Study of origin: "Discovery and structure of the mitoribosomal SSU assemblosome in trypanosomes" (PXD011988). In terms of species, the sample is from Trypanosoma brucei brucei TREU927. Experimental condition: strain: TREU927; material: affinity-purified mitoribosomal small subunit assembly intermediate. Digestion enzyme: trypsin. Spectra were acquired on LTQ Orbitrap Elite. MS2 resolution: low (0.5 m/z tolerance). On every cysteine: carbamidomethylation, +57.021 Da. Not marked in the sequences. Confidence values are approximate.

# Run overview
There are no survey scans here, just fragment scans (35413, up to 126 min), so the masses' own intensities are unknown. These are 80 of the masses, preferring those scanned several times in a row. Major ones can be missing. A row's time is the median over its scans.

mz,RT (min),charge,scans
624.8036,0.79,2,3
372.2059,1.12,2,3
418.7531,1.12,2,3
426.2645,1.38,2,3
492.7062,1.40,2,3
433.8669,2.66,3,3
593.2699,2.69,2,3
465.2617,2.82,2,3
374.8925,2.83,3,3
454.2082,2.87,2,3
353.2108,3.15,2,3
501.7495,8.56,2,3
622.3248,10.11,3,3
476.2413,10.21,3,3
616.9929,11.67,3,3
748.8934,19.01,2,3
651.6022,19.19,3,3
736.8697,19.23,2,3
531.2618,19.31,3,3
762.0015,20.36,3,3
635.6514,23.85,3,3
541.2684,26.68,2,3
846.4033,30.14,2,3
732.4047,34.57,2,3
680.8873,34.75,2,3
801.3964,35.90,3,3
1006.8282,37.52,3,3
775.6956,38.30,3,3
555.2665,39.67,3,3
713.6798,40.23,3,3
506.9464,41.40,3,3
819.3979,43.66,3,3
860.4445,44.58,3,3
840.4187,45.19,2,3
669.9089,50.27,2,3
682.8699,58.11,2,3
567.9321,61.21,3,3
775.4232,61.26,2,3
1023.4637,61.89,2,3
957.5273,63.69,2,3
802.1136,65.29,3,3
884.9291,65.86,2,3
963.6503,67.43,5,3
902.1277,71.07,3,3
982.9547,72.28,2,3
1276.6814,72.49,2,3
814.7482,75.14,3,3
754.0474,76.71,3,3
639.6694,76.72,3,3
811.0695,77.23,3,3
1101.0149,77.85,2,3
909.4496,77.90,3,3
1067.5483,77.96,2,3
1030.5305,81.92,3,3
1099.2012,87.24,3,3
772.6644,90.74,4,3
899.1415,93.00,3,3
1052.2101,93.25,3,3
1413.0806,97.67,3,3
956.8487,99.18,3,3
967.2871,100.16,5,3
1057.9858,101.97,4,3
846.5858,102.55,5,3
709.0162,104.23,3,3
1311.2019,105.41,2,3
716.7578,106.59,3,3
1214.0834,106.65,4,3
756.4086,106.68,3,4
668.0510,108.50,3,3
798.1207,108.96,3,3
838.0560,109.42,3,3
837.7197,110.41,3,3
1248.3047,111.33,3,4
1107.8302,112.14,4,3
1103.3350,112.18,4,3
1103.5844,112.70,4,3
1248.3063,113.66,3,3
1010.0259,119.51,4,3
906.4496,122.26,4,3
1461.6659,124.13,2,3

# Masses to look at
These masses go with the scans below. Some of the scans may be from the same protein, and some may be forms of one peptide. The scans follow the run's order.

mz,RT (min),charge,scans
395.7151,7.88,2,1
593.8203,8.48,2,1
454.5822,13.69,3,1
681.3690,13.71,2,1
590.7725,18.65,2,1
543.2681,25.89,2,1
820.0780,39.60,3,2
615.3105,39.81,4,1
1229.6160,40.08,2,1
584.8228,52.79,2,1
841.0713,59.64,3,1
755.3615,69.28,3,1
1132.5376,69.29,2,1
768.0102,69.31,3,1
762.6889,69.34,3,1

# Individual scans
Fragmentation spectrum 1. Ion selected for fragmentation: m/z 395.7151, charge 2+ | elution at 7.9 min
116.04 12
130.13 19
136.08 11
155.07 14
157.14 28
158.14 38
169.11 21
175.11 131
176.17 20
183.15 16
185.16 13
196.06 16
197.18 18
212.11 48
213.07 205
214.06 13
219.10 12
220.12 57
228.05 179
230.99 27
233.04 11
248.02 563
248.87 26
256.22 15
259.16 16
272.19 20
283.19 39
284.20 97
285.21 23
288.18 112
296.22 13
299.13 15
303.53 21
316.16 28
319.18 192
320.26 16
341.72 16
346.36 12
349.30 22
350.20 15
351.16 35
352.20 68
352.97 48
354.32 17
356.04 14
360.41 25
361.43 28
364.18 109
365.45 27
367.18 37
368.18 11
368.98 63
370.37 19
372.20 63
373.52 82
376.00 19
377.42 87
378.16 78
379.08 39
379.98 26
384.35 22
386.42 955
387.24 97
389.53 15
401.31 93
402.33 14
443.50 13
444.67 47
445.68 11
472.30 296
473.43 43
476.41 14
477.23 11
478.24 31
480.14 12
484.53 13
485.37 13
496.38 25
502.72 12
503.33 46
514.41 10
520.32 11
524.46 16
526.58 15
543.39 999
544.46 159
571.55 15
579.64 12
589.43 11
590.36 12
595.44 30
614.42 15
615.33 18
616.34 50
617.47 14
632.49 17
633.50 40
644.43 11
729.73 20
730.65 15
Candidates, best first: {"SCAALIR": "highly likely"}
Source protein: Pentacotripeptide-repeat region of PRORP domain-containing protein (Tb08.4A8.560, Q57UW6)
Ion assignments: y1-H2O+ at 157.14, y1-NH3+ at 158.14, y1+ at 175.11, a2+ at 220.12, b2+ at 248.02, y5++ at 272.19, y2+ at 288.18, b3+ at 319.18, y6++ at 352.20, b4-H2O+ at 372.20, y3-NH3+ at 384.35, parent-H2O++ at 386.42, y3+ at 401.31, y3+ iso1 at 402.33, y4+ at 472.30, y4+ iso1 at 473.43, b5+ at 503.33, y5+ at 543.39, y5+ iso1 at 544.46, b6+ at 616.34, b6+ iso1 at 617.47

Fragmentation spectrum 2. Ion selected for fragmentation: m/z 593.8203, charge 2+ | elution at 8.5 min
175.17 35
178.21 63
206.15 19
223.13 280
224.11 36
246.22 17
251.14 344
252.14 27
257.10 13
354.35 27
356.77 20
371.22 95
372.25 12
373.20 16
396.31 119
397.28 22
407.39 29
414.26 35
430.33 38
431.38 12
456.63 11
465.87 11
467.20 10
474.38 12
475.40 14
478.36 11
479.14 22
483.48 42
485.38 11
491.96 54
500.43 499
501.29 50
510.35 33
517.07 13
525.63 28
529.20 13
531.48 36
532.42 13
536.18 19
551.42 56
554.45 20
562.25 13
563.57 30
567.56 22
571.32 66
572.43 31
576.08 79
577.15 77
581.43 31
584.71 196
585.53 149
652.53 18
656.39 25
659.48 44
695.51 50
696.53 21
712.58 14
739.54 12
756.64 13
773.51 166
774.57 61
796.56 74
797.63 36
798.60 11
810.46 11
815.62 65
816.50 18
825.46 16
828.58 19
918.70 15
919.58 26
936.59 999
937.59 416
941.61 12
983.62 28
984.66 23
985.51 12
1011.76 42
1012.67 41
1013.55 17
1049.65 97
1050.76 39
Candidates, best first: {"HIYNQTALAR": "almost certain"}
Source protein: Pentacotripeptide-repeat region of PRORP domain-containing protein (Tb08.4A8.560, Q57UW6)
Ion assignments: y1+ at 175.17, a2+ at 223.13, b2+ at 251.14, b3-H2O+ at 396.31, b3+ at 414.26, y4+ at 430.33, y4+ iso1 at 431.38, b4-H2O+ at 510.35, y5+ at 531.48, y5+ iso1 at 532.42, parent-H2O++ at 584.71, b5+ at 656.39, y6+ at 659.48, y7+ at 773.51, y7+ iso1 at 774.57, y8-NH3+ at 919.58, y8+ at 936.59, y8+ iso1 at 937.59, y9+ at 1049.65, y9+ iso1 at 1050.76

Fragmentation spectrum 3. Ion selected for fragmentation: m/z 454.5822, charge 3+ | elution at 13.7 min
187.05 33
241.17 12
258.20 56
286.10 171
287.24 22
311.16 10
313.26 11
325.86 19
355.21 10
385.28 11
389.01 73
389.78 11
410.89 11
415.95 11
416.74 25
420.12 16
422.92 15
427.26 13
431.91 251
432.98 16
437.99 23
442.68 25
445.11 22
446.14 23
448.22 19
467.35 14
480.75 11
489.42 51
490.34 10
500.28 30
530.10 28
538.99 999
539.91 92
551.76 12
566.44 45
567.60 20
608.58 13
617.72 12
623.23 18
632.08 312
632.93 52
Candidates, best first: {"VWVDPDRPHIK": "almost certain"}
Source protein: Pentacotripeptide-repeat region of PRORP domain-containing protein (Tb08.4A8.560, Q57UW6)
Ion assignments: a2+ at 258.20, b2+ at 286.10, y7++ at 431.91, y8++ at 489.42, b4+ at 500.28, y9++ at 538.99, y10++ at 632.08

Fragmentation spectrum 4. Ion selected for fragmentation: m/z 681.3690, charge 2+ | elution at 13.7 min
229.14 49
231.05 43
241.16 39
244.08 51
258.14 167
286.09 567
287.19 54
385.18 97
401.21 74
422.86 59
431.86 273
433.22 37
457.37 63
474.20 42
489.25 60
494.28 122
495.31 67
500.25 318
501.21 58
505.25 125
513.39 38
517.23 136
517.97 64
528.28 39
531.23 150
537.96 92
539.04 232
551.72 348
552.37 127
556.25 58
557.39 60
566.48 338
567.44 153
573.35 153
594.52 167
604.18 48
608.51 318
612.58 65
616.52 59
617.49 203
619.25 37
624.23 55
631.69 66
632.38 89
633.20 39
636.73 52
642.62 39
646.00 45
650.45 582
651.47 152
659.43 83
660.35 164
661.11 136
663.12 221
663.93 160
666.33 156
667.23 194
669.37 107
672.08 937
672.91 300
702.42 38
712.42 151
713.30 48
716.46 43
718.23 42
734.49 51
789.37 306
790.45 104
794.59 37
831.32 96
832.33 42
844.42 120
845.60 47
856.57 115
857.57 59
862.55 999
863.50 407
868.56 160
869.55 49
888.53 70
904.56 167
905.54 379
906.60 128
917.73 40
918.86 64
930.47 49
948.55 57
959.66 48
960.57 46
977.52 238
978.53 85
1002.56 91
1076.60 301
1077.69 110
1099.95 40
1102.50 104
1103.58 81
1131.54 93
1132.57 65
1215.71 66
Same neutral mass as scan 3, at another charge and at about the same time. The peaks in common include that scan's b2+, b4+, y7++, y8++ and y9++.
Candidates, best first: {"VWVDPDRPHIK": "almost certain"}
Source protein: Pentacotripeptide-repeat region of PRORP domain-containing protein (Tb08.4A8.560, Q57UW6)
Ion assignments: a2+ at 258.14, b2+ at 286.09, b3+ at 385.18, y7++ at 431.86, y8++ at 489.25, y4+ at 494.28, b4+ at 500.25, b4+ iso1 at 501.21, y9++ at 539.04, b9++ at 551.72, b10++ at 608.51, y5+ at 650.45, y5+ iso1 at 651.47, parent-H2O++ at 672.08, b6+ at 712.42, b6+ iso1 at 713.30, y7+ at 862.55, y7+ iso1 at 863.50, b7+ at 868.56, b7+ iso1 at 869.55, b8-NH3+ at 948.55, y8+ at 977.52, y8+ iso1 at 978.53, y9+ at 1076.60, y9+ iso1 at 1077.69, b9+ at 1102.50, b9+ iso1 at 1103.58, b10+ at 1215.71

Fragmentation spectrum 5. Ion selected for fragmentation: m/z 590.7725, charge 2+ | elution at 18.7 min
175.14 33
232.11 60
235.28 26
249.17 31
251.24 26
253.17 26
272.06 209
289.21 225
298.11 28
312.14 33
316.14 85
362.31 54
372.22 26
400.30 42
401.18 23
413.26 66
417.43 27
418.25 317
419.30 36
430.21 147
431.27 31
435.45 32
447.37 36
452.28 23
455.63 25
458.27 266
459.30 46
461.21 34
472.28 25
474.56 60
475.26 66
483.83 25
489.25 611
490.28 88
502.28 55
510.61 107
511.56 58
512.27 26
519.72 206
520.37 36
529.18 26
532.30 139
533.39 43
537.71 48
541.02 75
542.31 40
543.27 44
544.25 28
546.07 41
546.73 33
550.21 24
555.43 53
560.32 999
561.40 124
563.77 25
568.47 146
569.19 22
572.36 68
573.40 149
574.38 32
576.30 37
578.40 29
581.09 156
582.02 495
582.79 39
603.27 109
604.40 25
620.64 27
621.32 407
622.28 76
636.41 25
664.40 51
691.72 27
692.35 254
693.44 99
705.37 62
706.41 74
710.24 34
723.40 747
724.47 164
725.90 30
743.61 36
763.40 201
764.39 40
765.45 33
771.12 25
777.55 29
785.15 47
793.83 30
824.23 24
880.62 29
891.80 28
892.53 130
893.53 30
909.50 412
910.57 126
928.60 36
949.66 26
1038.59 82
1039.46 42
Candidates, best first: {"AAEWYAAENR": "almost certain"}
Source protein: Pentacotripeptide-repeat region of PRORP domain-containing protein (Tb08.4A8.560, Q57UW6)
Ion assignments: y1+ at 175.14, y2+ at 289.21, y3+ at 418.25, y3+ iso1 at 419.30, a4+ at 430.21, b4+ at 458.27, b4+ iso1 at 459.30, y4-NH3+ at 472.28, y4+ at 489.25, y4+ iso1 at 490.28, y8++ at 519.72, y5-H2O+ at 542.31, y5-NH3+ at 543.27, y5+ at 560.32, y5+ iso1 at 561.40, parent-H2O++ at 582.02, b5-H2O+ at 603.27, b5-H2O+ iso1 at 604.40, b5+ at 621.32, b5+ iso1 at 622.28, b6+ at 692.35, b6+ iso1 at 693.44, y6-H2O+ at 705.37, y6-NH3+ at 706.41, y6+ at 723.40, y6+ iso1 at 724.47, b7+ at 763.40, b7+ iso1 at 764.39, b8+ at 892.53, b8+ iso1 at 893.53, y7+ at 909.50, y7+ iso1 at 910.57, y8+ at 1038.59, y8+ iso1 at 1039.46

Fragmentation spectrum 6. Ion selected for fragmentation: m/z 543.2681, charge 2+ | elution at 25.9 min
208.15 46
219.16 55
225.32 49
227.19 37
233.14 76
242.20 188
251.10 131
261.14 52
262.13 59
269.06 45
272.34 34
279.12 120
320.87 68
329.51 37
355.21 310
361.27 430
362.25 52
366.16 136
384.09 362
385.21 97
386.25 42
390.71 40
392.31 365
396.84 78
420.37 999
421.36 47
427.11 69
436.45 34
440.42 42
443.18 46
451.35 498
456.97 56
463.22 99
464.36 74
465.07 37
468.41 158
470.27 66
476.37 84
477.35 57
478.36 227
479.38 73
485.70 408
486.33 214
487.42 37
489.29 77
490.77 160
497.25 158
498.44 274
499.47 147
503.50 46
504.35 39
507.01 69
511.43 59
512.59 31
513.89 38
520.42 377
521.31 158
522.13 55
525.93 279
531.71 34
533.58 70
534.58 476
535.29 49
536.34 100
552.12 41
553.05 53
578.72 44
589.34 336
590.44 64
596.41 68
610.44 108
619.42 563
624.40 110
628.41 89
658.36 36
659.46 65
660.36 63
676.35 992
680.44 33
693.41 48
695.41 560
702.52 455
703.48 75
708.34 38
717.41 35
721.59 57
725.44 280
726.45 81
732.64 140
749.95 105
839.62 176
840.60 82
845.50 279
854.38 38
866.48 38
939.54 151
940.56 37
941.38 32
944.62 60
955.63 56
Candidates, best first: {"DMHLLDVDK": "almost certain"}
Source protein: Pentacotripeptide-repeat region of PRORP domain-containing protein (Tb08.4A8.560, Q57UW6)
Ion assignments: a2+ at 219.16, y2+ at 262.13, y3+ at 361.27, y3+ iso1 at 362.25, b3-H2O+ at 366.16, b3+ at 384.09, b3+ iso1 at 385.21, y7++ at 420.37, y4+ at 476.37, y8++ at 485.70, b4+ at 497.25, parent-H2O++ at 534.58, y5+ at 589.34, y5+ iso1 at 590.44, b5+ at 610.44, y6+ at 702.52, y6+ iso1 at 703.48, b6+ at 725.44, b6+ iso1 at 726.45, y7+ at 839.62, y7+ iso1 at 840.60, b8+ at 939.54, b8+ iso1 at 940.56

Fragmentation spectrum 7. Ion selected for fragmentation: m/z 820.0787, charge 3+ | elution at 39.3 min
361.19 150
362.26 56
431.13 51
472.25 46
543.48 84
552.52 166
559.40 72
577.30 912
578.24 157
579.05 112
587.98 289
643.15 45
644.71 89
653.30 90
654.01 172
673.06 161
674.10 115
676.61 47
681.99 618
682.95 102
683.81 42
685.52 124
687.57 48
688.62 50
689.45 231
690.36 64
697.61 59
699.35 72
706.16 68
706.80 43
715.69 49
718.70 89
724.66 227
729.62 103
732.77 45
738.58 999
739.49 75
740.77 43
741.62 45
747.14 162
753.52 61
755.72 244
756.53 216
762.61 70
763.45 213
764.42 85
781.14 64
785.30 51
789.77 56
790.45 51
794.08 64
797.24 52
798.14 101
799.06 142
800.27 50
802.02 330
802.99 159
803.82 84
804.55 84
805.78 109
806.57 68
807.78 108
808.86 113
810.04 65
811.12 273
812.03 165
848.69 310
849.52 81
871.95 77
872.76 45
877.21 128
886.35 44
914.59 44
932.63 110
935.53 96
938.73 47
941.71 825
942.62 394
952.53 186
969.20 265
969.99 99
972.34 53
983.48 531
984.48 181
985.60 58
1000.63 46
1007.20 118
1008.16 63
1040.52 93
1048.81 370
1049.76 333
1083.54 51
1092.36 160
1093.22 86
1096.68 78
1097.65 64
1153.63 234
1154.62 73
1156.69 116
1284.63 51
Candidates, best first: {"ELHRPALTNAAMGLYGGEPGFEK": "highly likely"}
Source protein: Pentacotripeptide-repeat region of PRORP domain-containing protein (Tb08.4A8.560, Q57UW6)
Ion assignments: b10++ at 552.52, y5-H2O+ at 559.40, y5+ at 577.30, y5+ iso1 at 578.24, b11++ at 587.98, b12++ at 653.30, b13-H2O++ at 673.06, b13++ at 681.99, y6-NH3+ at 689.45, y6-NH3+ iso1 at 690.36, b14-H2O++ at 729.62, b14++ at 738.58, y7+ at 763.45, y7+ iso1 at 764.42, b15-H2O++ at 811.12, b16++ at 848.69, b17++ at 877.21, b18-H2O++ at 932.63, b18++ at 941.71, y9+ at 983.48, y9+ iso1 at 984.48, b21++ at 1092.36, y10+ at 1096.68, y10+ iso1 at 1097.65, y11+ at 1153.63, y11+ iso1 at 1154.62, y12+ at 1284.63

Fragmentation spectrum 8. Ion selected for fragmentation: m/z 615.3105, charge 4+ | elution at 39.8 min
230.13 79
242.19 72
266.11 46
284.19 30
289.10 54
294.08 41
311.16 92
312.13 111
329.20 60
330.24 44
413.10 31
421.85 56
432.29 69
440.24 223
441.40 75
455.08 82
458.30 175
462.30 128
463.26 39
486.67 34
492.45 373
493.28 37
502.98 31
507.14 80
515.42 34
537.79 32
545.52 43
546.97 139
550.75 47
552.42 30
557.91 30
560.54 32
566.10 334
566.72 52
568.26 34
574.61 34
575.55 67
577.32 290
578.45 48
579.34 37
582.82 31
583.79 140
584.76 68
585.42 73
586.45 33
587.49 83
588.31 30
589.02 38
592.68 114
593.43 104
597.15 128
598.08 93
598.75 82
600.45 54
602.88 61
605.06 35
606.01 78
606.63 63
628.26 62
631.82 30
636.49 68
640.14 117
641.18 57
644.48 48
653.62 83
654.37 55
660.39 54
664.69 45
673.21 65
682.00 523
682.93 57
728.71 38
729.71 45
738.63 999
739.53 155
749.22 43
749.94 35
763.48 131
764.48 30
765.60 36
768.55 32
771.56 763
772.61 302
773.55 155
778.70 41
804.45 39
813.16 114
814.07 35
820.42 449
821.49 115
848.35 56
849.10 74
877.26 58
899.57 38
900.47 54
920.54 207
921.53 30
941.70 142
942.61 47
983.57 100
The same neutral mass as scan 7, at another charge and at about the same time. The peaks in common include scan 7's b12++, b13++, b14++, b18++, y7+ and y9+.
Candidates, best first: {"ELHRPALTNAAMGLYGGEPGFEK": "almost certain"}
Source protein: Pentacotripeptide-repeat region of PRORP domain-containing protein (Tb08.4A8.560, Q57UW6)
Ion assignments: b13+++ at 455.08, y4-H2O+ at 462.30, y9++ at 492.45, b16+++ at 566.10, y5+ or y11++ at 577.32, b12++ at 653.62, b13++ at 682.00, b14++ at 738.63, y7+ at 763.48, y7+ iso1 at 764.48, y8+ at 820.42, b18++ at 941.70, y9+ at 983.57

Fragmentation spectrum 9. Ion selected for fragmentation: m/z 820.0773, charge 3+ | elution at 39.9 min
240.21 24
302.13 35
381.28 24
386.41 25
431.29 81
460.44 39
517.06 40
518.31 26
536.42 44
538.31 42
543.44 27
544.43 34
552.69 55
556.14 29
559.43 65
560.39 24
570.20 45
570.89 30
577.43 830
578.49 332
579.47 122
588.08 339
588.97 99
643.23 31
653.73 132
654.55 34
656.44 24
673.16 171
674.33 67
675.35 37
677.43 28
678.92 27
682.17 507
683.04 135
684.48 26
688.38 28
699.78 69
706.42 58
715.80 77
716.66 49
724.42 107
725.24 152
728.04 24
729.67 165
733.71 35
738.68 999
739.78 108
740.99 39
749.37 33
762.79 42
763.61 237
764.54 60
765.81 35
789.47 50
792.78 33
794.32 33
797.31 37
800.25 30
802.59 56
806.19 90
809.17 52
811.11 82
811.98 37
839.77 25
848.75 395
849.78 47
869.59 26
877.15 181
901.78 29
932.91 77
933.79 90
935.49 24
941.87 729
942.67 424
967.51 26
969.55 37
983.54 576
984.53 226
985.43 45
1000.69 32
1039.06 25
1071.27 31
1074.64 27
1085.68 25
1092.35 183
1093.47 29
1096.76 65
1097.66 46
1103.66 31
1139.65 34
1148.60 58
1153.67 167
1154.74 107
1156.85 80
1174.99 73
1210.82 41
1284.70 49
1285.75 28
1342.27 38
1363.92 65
Same neutral mass as scan 8, in a different charge state and at about the same time. The peaks in common include scan 8's b12++, b13++, b14++, b18++, y7+ and y9+.
Candidates, best first: {"ELHRPALTNAAMGLYGGEPGFEK": "almost certain"}
Source protein: Pentacotripeptide-repeat region of PRORP domain-containing protein (Tb08.4A8.560, Q57UW6)
Ion assignments: b4+ at 536.42, y5-H2O+ at 559.43, y5+ at 577.43, y5+ iso1 at 578.49, b11++ at 588.08, b12++ at 653.73, b13-H2O++ at 673.16, b13++ at 682.17, y6+ at 706.42, b14-H2O++ at 729.67, b14++ at 738.68, y7+ at 763.61, y7+ iso1 at 764.54, b15-H2O++ at 811.11, b16++ at 848.75, b17++ at 877.15, b18++ at 941.87, y9+ at 983.54, y9+ iso1 at 984.53, b10-H2O+ at 1085.68, b21++ at 1092.35, y10+ at 1096.76, y10+ iso1 at 1097.66, b10+ at 1103.66, y11+ at 1153.67, y11+ iso1 at 1154.74, y12+ at 1284.70, y12+ iso1 at 1285.75

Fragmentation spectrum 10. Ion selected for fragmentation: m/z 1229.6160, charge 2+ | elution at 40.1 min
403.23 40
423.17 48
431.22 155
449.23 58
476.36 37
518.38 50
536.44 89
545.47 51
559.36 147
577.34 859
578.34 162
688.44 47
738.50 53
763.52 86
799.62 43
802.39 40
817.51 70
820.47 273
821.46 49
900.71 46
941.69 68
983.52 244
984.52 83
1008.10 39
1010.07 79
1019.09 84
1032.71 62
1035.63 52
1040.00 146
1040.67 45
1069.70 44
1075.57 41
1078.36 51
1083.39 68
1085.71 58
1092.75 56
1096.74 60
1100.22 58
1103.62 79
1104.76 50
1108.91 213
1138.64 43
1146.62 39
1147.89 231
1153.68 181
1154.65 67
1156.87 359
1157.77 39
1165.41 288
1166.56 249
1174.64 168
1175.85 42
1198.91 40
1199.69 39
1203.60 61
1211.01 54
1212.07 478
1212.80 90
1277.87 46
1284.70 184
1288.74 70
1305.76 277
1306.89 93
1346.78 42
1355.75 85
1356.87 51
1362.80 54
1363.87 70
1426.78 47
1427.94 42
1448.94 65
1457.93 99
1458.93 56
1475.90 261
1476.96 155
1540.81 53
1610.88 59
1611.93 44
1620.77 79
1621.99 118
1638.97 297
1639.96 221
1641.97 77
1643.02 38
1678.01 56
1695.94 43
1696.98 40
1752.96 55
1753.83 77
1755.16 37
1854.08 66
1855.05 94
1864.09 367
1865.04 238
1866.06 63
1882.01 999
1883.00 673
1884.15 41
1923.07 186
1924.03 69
The same neutral mass as scan 7, at another charge. Recurring here: scan 7's y5+, y7+, y9+, y10+, y11+ and y12+.
Candidates, best first: {"ELHRPALTNAAMGLYGGEPGFEK": "almost certain"}
Source protein: Pentacotripeptide-repeat region of PRORP domain-containing protein (Tb08.4A8.560, Q57UW6)
Ion assignments: y3+ at 423.17, b4-H2O+ at 518.38, b4+ at 536.44, y5-H2O+ at 559.36, y5+ at 577.34, y5+ iso1 at 578.34, y6-H2O+ at 688.44, y7+ at 763.52, b7-H2O+ at 799.62, y8-H2O+ at 802.39, b7+ at 817.51, y8+ at 820.47, b8-H2O+ at 900.71, y9+ at 983.52, y9+ iso1 at 984.52, b9+ at 1032.71, y20++ at 1040.00, b10-H2O+ at 1085.71, y10+ at 1096.74, b10+ at 1103.62, b10+ iso1 at 1104.76, y21++ at 1108.91, y11+ at 1153.68, y11+ iso1 at 1154.65, b22++ at 1156.87, y22++ at 1165.41, b11+ at 1174.64, y12+ at 1284.70, b12-NH3+ at 1288.74, b12+ at 1305.76, b12+ iso1 at 1306.89, y13+ at 1355.75, y13+ iso1 at 1356.87, b13+ at 1362.80, y14+ at 1426.78, y14+ iso1 at 1427.94, b14-H2O+ at 1457.93, b14+ at 1475.90, b14+ iso1 at 1476.96, y15+ at 1540.81, a15+ at 1610.88, b15-NH3+ at 1621.99, b15+ at 1638.97, b15+ iso1 at 1639.96, y16+ at 1641.97, y16+ iso1 at 1643.02, b16-H2O+ at 1678.01, b16+ at 1695.94, b16+ iso1 at 1696.98, b17+ at 1752.96, b18-H2O+ at 1864.09, b18-H2O+ iso1 at 1865.04, b18+ at 1882.01, b18+ iso1 at 1883.00, y19+ at 1923.07, y19+ iso1 at 1924.03

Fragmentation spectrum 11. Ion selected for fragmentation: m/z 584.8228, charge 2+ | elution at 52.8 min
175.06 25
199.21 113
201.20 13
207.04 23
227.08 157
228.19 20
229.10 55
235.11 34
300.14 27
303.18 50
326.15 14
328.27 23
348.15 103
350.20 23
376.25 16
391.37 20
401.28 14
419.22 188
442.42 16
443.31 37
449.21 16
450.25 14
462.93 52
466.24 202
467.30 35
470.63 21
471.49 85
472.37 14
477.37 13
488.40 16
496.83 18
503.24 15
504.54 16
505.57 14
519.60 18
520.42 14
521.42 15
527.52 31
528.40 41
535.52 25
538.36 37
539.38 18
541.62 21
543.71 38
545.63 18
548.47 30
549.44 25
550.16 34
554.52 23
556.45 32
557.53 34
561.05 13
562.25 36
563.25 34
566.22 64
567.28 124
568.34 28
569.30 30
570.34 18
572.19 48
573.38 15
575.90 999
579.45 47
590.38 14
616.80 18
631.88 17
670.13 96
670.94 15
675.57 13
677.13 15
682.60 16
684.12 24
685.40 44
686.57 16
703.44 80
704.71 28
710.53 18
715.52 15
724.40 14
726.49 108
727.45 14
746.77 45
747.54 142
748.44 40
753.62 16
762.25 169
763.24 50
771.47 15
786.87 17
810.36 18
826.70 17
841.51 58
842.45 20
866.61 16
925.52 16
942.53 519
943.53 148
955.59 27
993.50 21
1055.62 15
Candidates, best first: {"LLTDFLYQR": "almost certain"}
Source protein: Pentacotripeptide-repeat region of PRORP domain-containing protein (Tb08.4A8.560, Q57UW6)
Ion assignments: y1+ at 175.06, a2+ at 199.21, b2+ at 227.08, y2+ at 303.18, b3+ at 328.27, b4+ at 443.31, y3+ at 466.24, y3+ iso1 at 467.30, y8++ at 528.40, parent-H2O++ at 575.90, y4+ at 579.45, b6-H2O+ at 685.40, b6-H2O+ iso1 at 686.57, b6+ at 703.44, y5+ at 726.49, y5+ iso1 at 727.45, y6+ at 841.51, y6+ iso1 at 842.45, y7+ at 942.53, y7+ iso1 at 943.53

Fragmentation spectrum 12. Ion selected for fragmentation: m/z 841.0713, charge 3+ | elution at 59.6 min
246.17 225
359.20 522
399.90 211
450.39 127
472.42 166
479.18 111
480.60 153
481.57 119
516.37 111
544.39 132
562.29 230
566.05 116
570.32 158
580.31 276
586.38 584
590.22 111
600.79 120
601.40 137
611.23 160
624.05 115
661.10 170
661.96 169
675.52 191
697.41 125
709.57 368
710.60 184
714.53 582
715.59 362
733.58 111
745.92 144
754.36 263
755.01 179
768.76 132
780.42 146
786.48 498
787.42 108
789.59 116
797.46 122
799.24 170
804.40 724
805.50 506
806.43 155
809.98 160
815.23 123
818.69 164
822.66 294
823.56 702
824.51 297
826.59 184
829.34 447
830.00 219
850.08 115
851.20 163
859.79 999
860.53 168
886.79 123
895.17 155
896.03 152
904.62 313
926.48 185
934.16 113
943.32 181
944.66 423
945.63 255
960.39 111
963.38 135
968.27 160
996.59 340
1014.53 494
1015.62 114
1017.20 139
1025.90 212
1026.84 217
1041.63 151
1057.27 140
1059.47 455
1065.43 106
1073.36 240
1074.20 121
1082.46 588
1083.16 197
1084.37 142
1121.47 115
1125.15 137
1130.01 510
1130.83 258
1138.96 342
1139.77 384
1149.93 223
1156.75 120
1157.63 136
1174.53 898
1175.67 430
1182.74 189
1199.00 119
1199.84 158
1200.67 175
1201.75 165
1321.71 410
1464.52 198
Candidates, best first: {"EKVDCTAPLWFDDTEQNLLAR": "almost certain"}
Source protein: Pentacotripeptide-repeat region of PRORP domain-containing protein (Tb08.4A8.560, Q57UW6)
Ion assignments: y2+ at 246.17, y3+ at 359.20, y4+ or b4+ at 472.42, y5+ at 586.38, b10++ at 600.79, y6-NH3+ at 697.41, y6+ at 714.53, y12++ at 754.36, b7-H2O+ at 786.48, b7-H2O+ iso1 at 787.42, b13++ at 789.59, b7+ at 804.40, y14++ at 859.79, y15++ at 895.17, b15++ at 904.62, y8+ at 944.66, b9-H2O+ at 996.59, b9+ at 1014.53, b9+ iso1 at 1015.62, y17++ or b17++ at 1025.90, y9+ at 1059.47, b18++ at 1082.46, y18++ at 1083.16, b19++ at 1138.96, y10+ at 1174.53, y10+ iso1 at 1175.67, b10+ at 1200.67, b10+ iso1 at 1201.75, y11+ at 1321.71

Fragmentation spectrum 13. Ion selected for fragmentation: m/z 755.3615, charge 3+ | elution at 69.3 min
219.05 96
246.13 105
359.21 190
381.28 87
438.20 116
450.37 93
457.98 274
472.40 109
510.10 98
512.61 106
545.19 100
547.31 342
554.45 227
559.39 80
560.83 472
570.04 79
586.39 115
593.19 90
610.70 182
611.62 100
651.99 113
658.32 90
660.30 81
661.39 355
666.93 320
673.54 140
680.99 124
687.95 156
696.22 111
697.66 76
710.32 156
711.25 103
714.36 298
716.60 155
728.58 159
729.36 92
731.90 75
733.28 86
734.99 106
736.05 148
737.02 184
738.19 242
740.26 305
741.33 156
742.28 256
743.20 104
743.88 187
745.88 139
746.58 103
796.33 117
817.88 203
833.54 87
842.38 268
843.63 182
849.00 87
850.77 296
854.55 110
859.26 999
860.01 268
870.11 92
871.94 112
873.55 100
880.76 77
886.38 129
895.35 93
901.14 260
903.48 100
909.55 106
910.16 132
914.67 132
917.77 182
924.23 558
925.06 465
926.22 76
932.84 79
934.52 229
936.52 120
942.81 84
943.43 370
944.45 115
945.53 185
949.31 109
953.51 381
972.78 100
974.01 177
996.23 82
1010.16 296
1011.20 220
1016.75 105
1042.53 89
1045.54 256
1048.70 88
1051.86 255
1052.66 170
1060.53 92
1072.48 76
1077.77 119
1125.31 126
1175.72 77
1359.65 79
Against scan 12, the neutral mass is about 257.13 Da lighter. Recurring here: that scan's y2+, y3+, y5+ and y6+. Moved by the same mass, divided by the ion's charge: that scan's b7+ to 547.31 (b5+ here), b10+ to 943.43 (b8+ here), b18++ to 953.51 (b16++ here), b19++ to 1010.16 (b17++ here).
Candidates, best first: {"VDCTAPLWFDDTEQNLLAR": "almost certain"}
Source protein: Pentacotripeptide-repeat region of PRORP domain-containing protein (Tb08.4A8.560, Q57UW6)
Ion assignments: y2+ at 246.13, y3+ at 359.21, y4+ at 472.40, b5+ at 547.31, y5+ at 586.39, y11++ at 661.39, y6+ at 714.36, y7+ at 843.63, y14++ at 859.26, b8+ at 943.43, y16++ at 945.53, b16++ at 953.51, b17++ at 1010.16, b18++ at 1045.54, b9-H2O+ at 1072.48

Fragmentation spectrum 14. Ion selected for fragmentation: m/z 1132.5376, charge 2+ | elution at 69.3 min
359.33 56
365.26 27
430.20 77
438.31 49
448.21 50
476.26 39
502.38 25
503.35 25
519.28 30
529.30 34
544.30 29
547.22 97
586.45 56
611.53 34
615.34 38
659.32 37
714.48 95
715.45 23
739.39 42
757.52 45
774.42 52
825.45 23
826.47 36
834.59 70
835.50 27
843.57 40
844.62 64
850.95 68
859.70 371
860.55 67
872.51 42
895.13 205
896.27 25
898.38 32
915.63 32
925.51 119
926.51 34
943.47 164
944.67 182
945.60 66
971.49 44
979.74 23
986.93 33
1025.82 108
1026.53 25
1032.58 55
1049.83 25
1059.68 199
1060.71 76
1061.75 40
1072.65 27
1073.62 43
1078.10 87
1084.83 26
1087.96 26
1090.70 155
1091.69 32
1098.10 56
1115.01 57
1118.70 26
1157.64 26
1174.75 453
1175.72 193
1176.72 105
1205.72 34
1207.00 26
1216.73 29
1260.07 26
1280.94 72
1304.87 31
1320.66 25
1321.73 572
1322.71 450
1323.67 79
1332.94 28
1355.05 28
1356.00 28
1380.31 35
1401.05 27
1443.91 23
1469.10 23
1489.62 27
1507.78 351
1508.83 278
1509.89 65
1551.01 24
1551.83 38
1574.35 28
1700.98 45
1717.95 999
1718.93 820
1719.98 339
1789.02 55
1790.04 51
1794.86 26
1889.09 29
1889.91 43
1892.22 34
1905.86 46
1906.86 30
Same neutral mass as scan 13, at another charge and at about the same time. Recurring here: scan 13's b5+, b8+, y3+, y5+, y6+, y7+ and y14++.
Candidates, best first: {"VDCTAPLWFDDTEQNLLAR": "almost certain"}
Source protein: Pentacotripeptide-repeat region of PRORP domain-containing protein (Tb08.4A8.560, Q57UW6)
Ion assignments: y3+ at 359.33, a4+ at 448.21, b4+ at 476.26, a5+ at 519.28, b5-H2O+ at 529.30, b5+ at 547.22, y5+ at 586.45, y6+ at 714.48, y6+ iso1 at 715.45, b7-H2O+ at 739.39, b7+ at 757.52, y7-H2O+ at 825.45, y7-NH3+ at 826.47, y7+ at 843.57, y14++ at 859.70, y15++ at 895.13, b8-H2O+ at 925.51, b8-H2O+ iso1 at 926.51, b8+ at 943.47, y8+ at 944.67, y17++ at 1025.82, y9+ at 1059.68, y9+ iso1 at 1060.71, b9-H2O+ at 1072.65, b9+ at 1090.70, b9+ iso1 at 1091.69, y10-NH3+ at 1157.64, y10+ at 1174.75, y10+ iso1 at 1175.72, b10+ at 1205.72, b11+ at 1320.66, y11+ at 1321.73, y11+ iso1 at 1322.71, y12+ at 1507.78, y12+ iso1 at 1508.83, y14-NH3+ at 1700.98, y14+ at 1717.95, y14+ iso1 at 1718.93, y15+ at 1789.02, y15+ iso1 at 1790.04, b16+ at 1905.86, b16+ iso1 at 1906.86

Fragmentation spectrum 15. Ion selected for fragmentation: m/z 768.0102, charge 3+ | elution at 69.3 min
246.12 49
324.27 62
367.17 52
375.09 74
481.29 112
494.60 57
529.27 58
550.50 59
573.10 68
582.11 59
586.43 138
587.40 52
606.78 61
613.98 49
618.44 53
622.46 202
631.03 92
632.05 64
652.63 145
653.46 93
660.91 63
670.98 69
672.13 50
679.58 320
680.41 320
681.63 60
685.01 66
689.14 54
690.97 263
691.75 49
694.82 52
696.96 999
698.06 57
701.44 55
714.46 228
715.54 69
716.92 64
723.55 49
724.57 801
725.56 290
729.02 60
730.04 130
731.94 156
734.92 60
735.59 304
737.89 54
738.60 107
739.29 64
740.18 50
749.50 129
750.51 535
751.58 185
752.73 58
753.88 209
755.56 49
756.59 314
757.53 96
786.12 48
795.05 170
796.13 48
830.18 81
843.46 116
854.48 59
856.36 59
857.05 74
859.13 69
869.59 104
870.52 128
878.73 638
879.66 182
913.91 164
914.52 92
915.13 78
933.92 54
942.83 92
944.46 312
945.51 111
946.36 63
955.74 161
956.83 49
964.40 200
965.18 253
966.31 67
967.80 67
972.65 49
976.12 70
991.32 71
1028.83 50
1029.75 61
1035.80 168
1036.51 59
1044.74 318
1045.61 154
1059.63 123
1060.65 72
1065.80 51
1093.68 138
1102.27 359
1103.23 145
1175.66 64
Against scan 13, the neutral mass is about 37.95 Da heavier. The peaks in common include that scan's y2+, y5+, y6+ and y7+. Moved by the same mass, divided by the ion's charge: scan 13's y14++ to 878.73, y16++ to 964.40.
Candidates, best first: {"VDCTAPLWFDDTEQNLLAR with a calcium ion in place of two protons (+37.947 Da) (unlocalised)": "highly likely"}
Source protein: Pentacotripeptide-repeat region of PRORP domain-containing protein (Tb08.4A8.560, Q57UW6)
Ion assignments: y2+ at 246.12, b3+ at 375.09, y5+ at 586.43, y5+ iso1 at 587.40, y10++ at 606.78, b10++ at 622.46, b11++ at 679.58, y6+ at 714.46, y6+ iso1 at 715.54, b13++ at 795.05, y13++ at 830.18, y7+ at 843.46, y14-H2O++ at 869.59, y14++ at 878.73, y15++ at 913.91, y8+ at 944.46, y8+ iso1 at 945.51, y16++ at 964.40, y17++ at 1044.74, y9+ at 1059.63, y9+ iso1 at 1060.65, y18++ at 1102.27

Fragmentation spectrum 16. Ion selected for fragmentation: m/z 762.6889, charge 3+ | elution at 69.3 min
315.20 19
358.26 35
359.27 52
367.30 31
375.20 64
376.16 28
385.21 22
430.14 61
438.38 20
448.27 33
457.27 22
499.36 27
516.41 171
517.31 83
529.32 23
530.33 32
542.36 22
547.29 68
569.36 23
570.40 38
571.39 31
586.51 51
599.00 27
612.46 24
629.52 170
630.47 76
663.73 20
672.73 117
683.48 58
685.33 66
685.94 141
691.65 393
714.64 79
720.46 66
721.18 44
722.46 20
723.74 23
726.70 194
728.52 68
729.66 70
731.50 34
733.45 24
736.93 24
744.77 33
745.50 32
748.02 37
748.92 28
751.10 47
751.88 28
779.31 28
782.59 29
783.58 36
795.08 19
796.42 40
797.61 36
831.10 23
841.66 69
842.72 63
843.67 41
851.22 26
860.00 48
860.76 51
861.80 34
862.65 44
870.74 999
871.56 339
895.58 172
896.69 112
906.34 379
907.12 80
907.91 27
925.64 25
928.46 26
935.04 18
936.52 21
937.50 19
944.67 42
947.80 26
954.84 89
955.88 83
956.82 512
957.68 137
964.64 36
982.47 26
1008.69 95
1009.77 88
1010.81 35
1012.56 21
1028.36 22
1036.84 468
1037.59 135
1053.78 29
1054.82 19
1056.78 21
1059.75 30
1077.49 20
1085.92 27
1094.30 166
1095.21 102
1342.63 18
Compared with scan 13, this peptide measures about 21.98 Da heavier. Shared peaks include that scan's b5+, y3+ and y5+. Moved by the same mass, divided by the ion's charge: that scan's y11++ to 672.73, y14++ to 870.74, y16++ to 956.82.
Candidates, best first: {"VDCTAPLWFDDTEQNLLAR with a sodium ion in place of a proton (+21.982 Da); the site is not settled": "highly likely"}
Source protein: Pentacotripeptide-repeat region of PRORP domain-containing protein (Tb08.4A8.560, Q57UW6)
Ion assignments: y3+ at 359.27, b3+ at 375.20, b5+ at 547.29, y5+ at 586.51, y11++ at 672.73, y14++ at 870.74, y15++ at 906.34, y16++ at 956.82, y17++ at 1036.84, y18++ at 1094.30, b11+ at 1342.63

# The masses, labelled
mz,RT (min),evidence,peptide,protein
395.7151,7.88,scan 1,SCAALIR,Tb08.4A8.560
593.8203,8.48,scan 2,HIYNQTALAR,Tb08.4A8.560
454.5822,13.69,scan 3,VWVDPDRPHIK,Tb08.4A8.560
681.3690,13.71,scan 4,VWVDPDRPHIK,Tb08.4A8.560
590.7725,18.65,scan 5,AAEWYAAENR,Tb08.4A8.560
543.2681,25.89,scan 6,DMHLLDVDK,Tb08.4A8.560
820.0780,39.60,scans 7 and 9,ELHRPALTNAAMGLYGGEPGFEK,Tb08.4A8.560
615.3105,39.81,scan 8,ELHRPALTNAAMGLYGGEPGFEK,Tb08.4A8.560
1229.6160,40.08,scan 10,ELHRPALTNAAMGLYGGEPGFEK,Tb08.4A8.560
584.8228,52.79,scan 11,LLTDFLYQR,Tb08.4A8.560
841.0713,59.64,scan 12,EKVDCTAPLWFDDTEQNLLAR,Tb08.4A8.560
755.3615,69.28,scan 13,VDCTAPLWFDDTEQNLLAR,Tb08.4A8.560
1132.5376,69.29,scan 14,VDCTAPLWFDDTEQNLLAR,Tb08.4A8.560
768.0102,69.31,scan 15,VDCTAPLWFDDTEQNLLAR with a calcium ion in place of two protons (+37.947 Da); the site is not settled,Tb08.4A8.560
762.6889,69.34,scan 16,VDCTAPLWFDDTEQNLLAR with a sodium ion in place of a proton (+21.982 Da) (unlocalised),Tb08.4A8.560

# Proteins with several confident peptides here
- Scans 1, 2, 3, 4, 5, 6, 7, 8, 9, 10, 11, 12, 13, 14, 15 and 16: 9 peptides of Pentacotripeptide-repeat region of PRORP domain-containing protein (Tb08.4A8.560, Q57UW6). These scans cover residues 18-27, 38-58, 69-91, 95-115, 128-136, 150-158 and 165-171 of its 679 residues.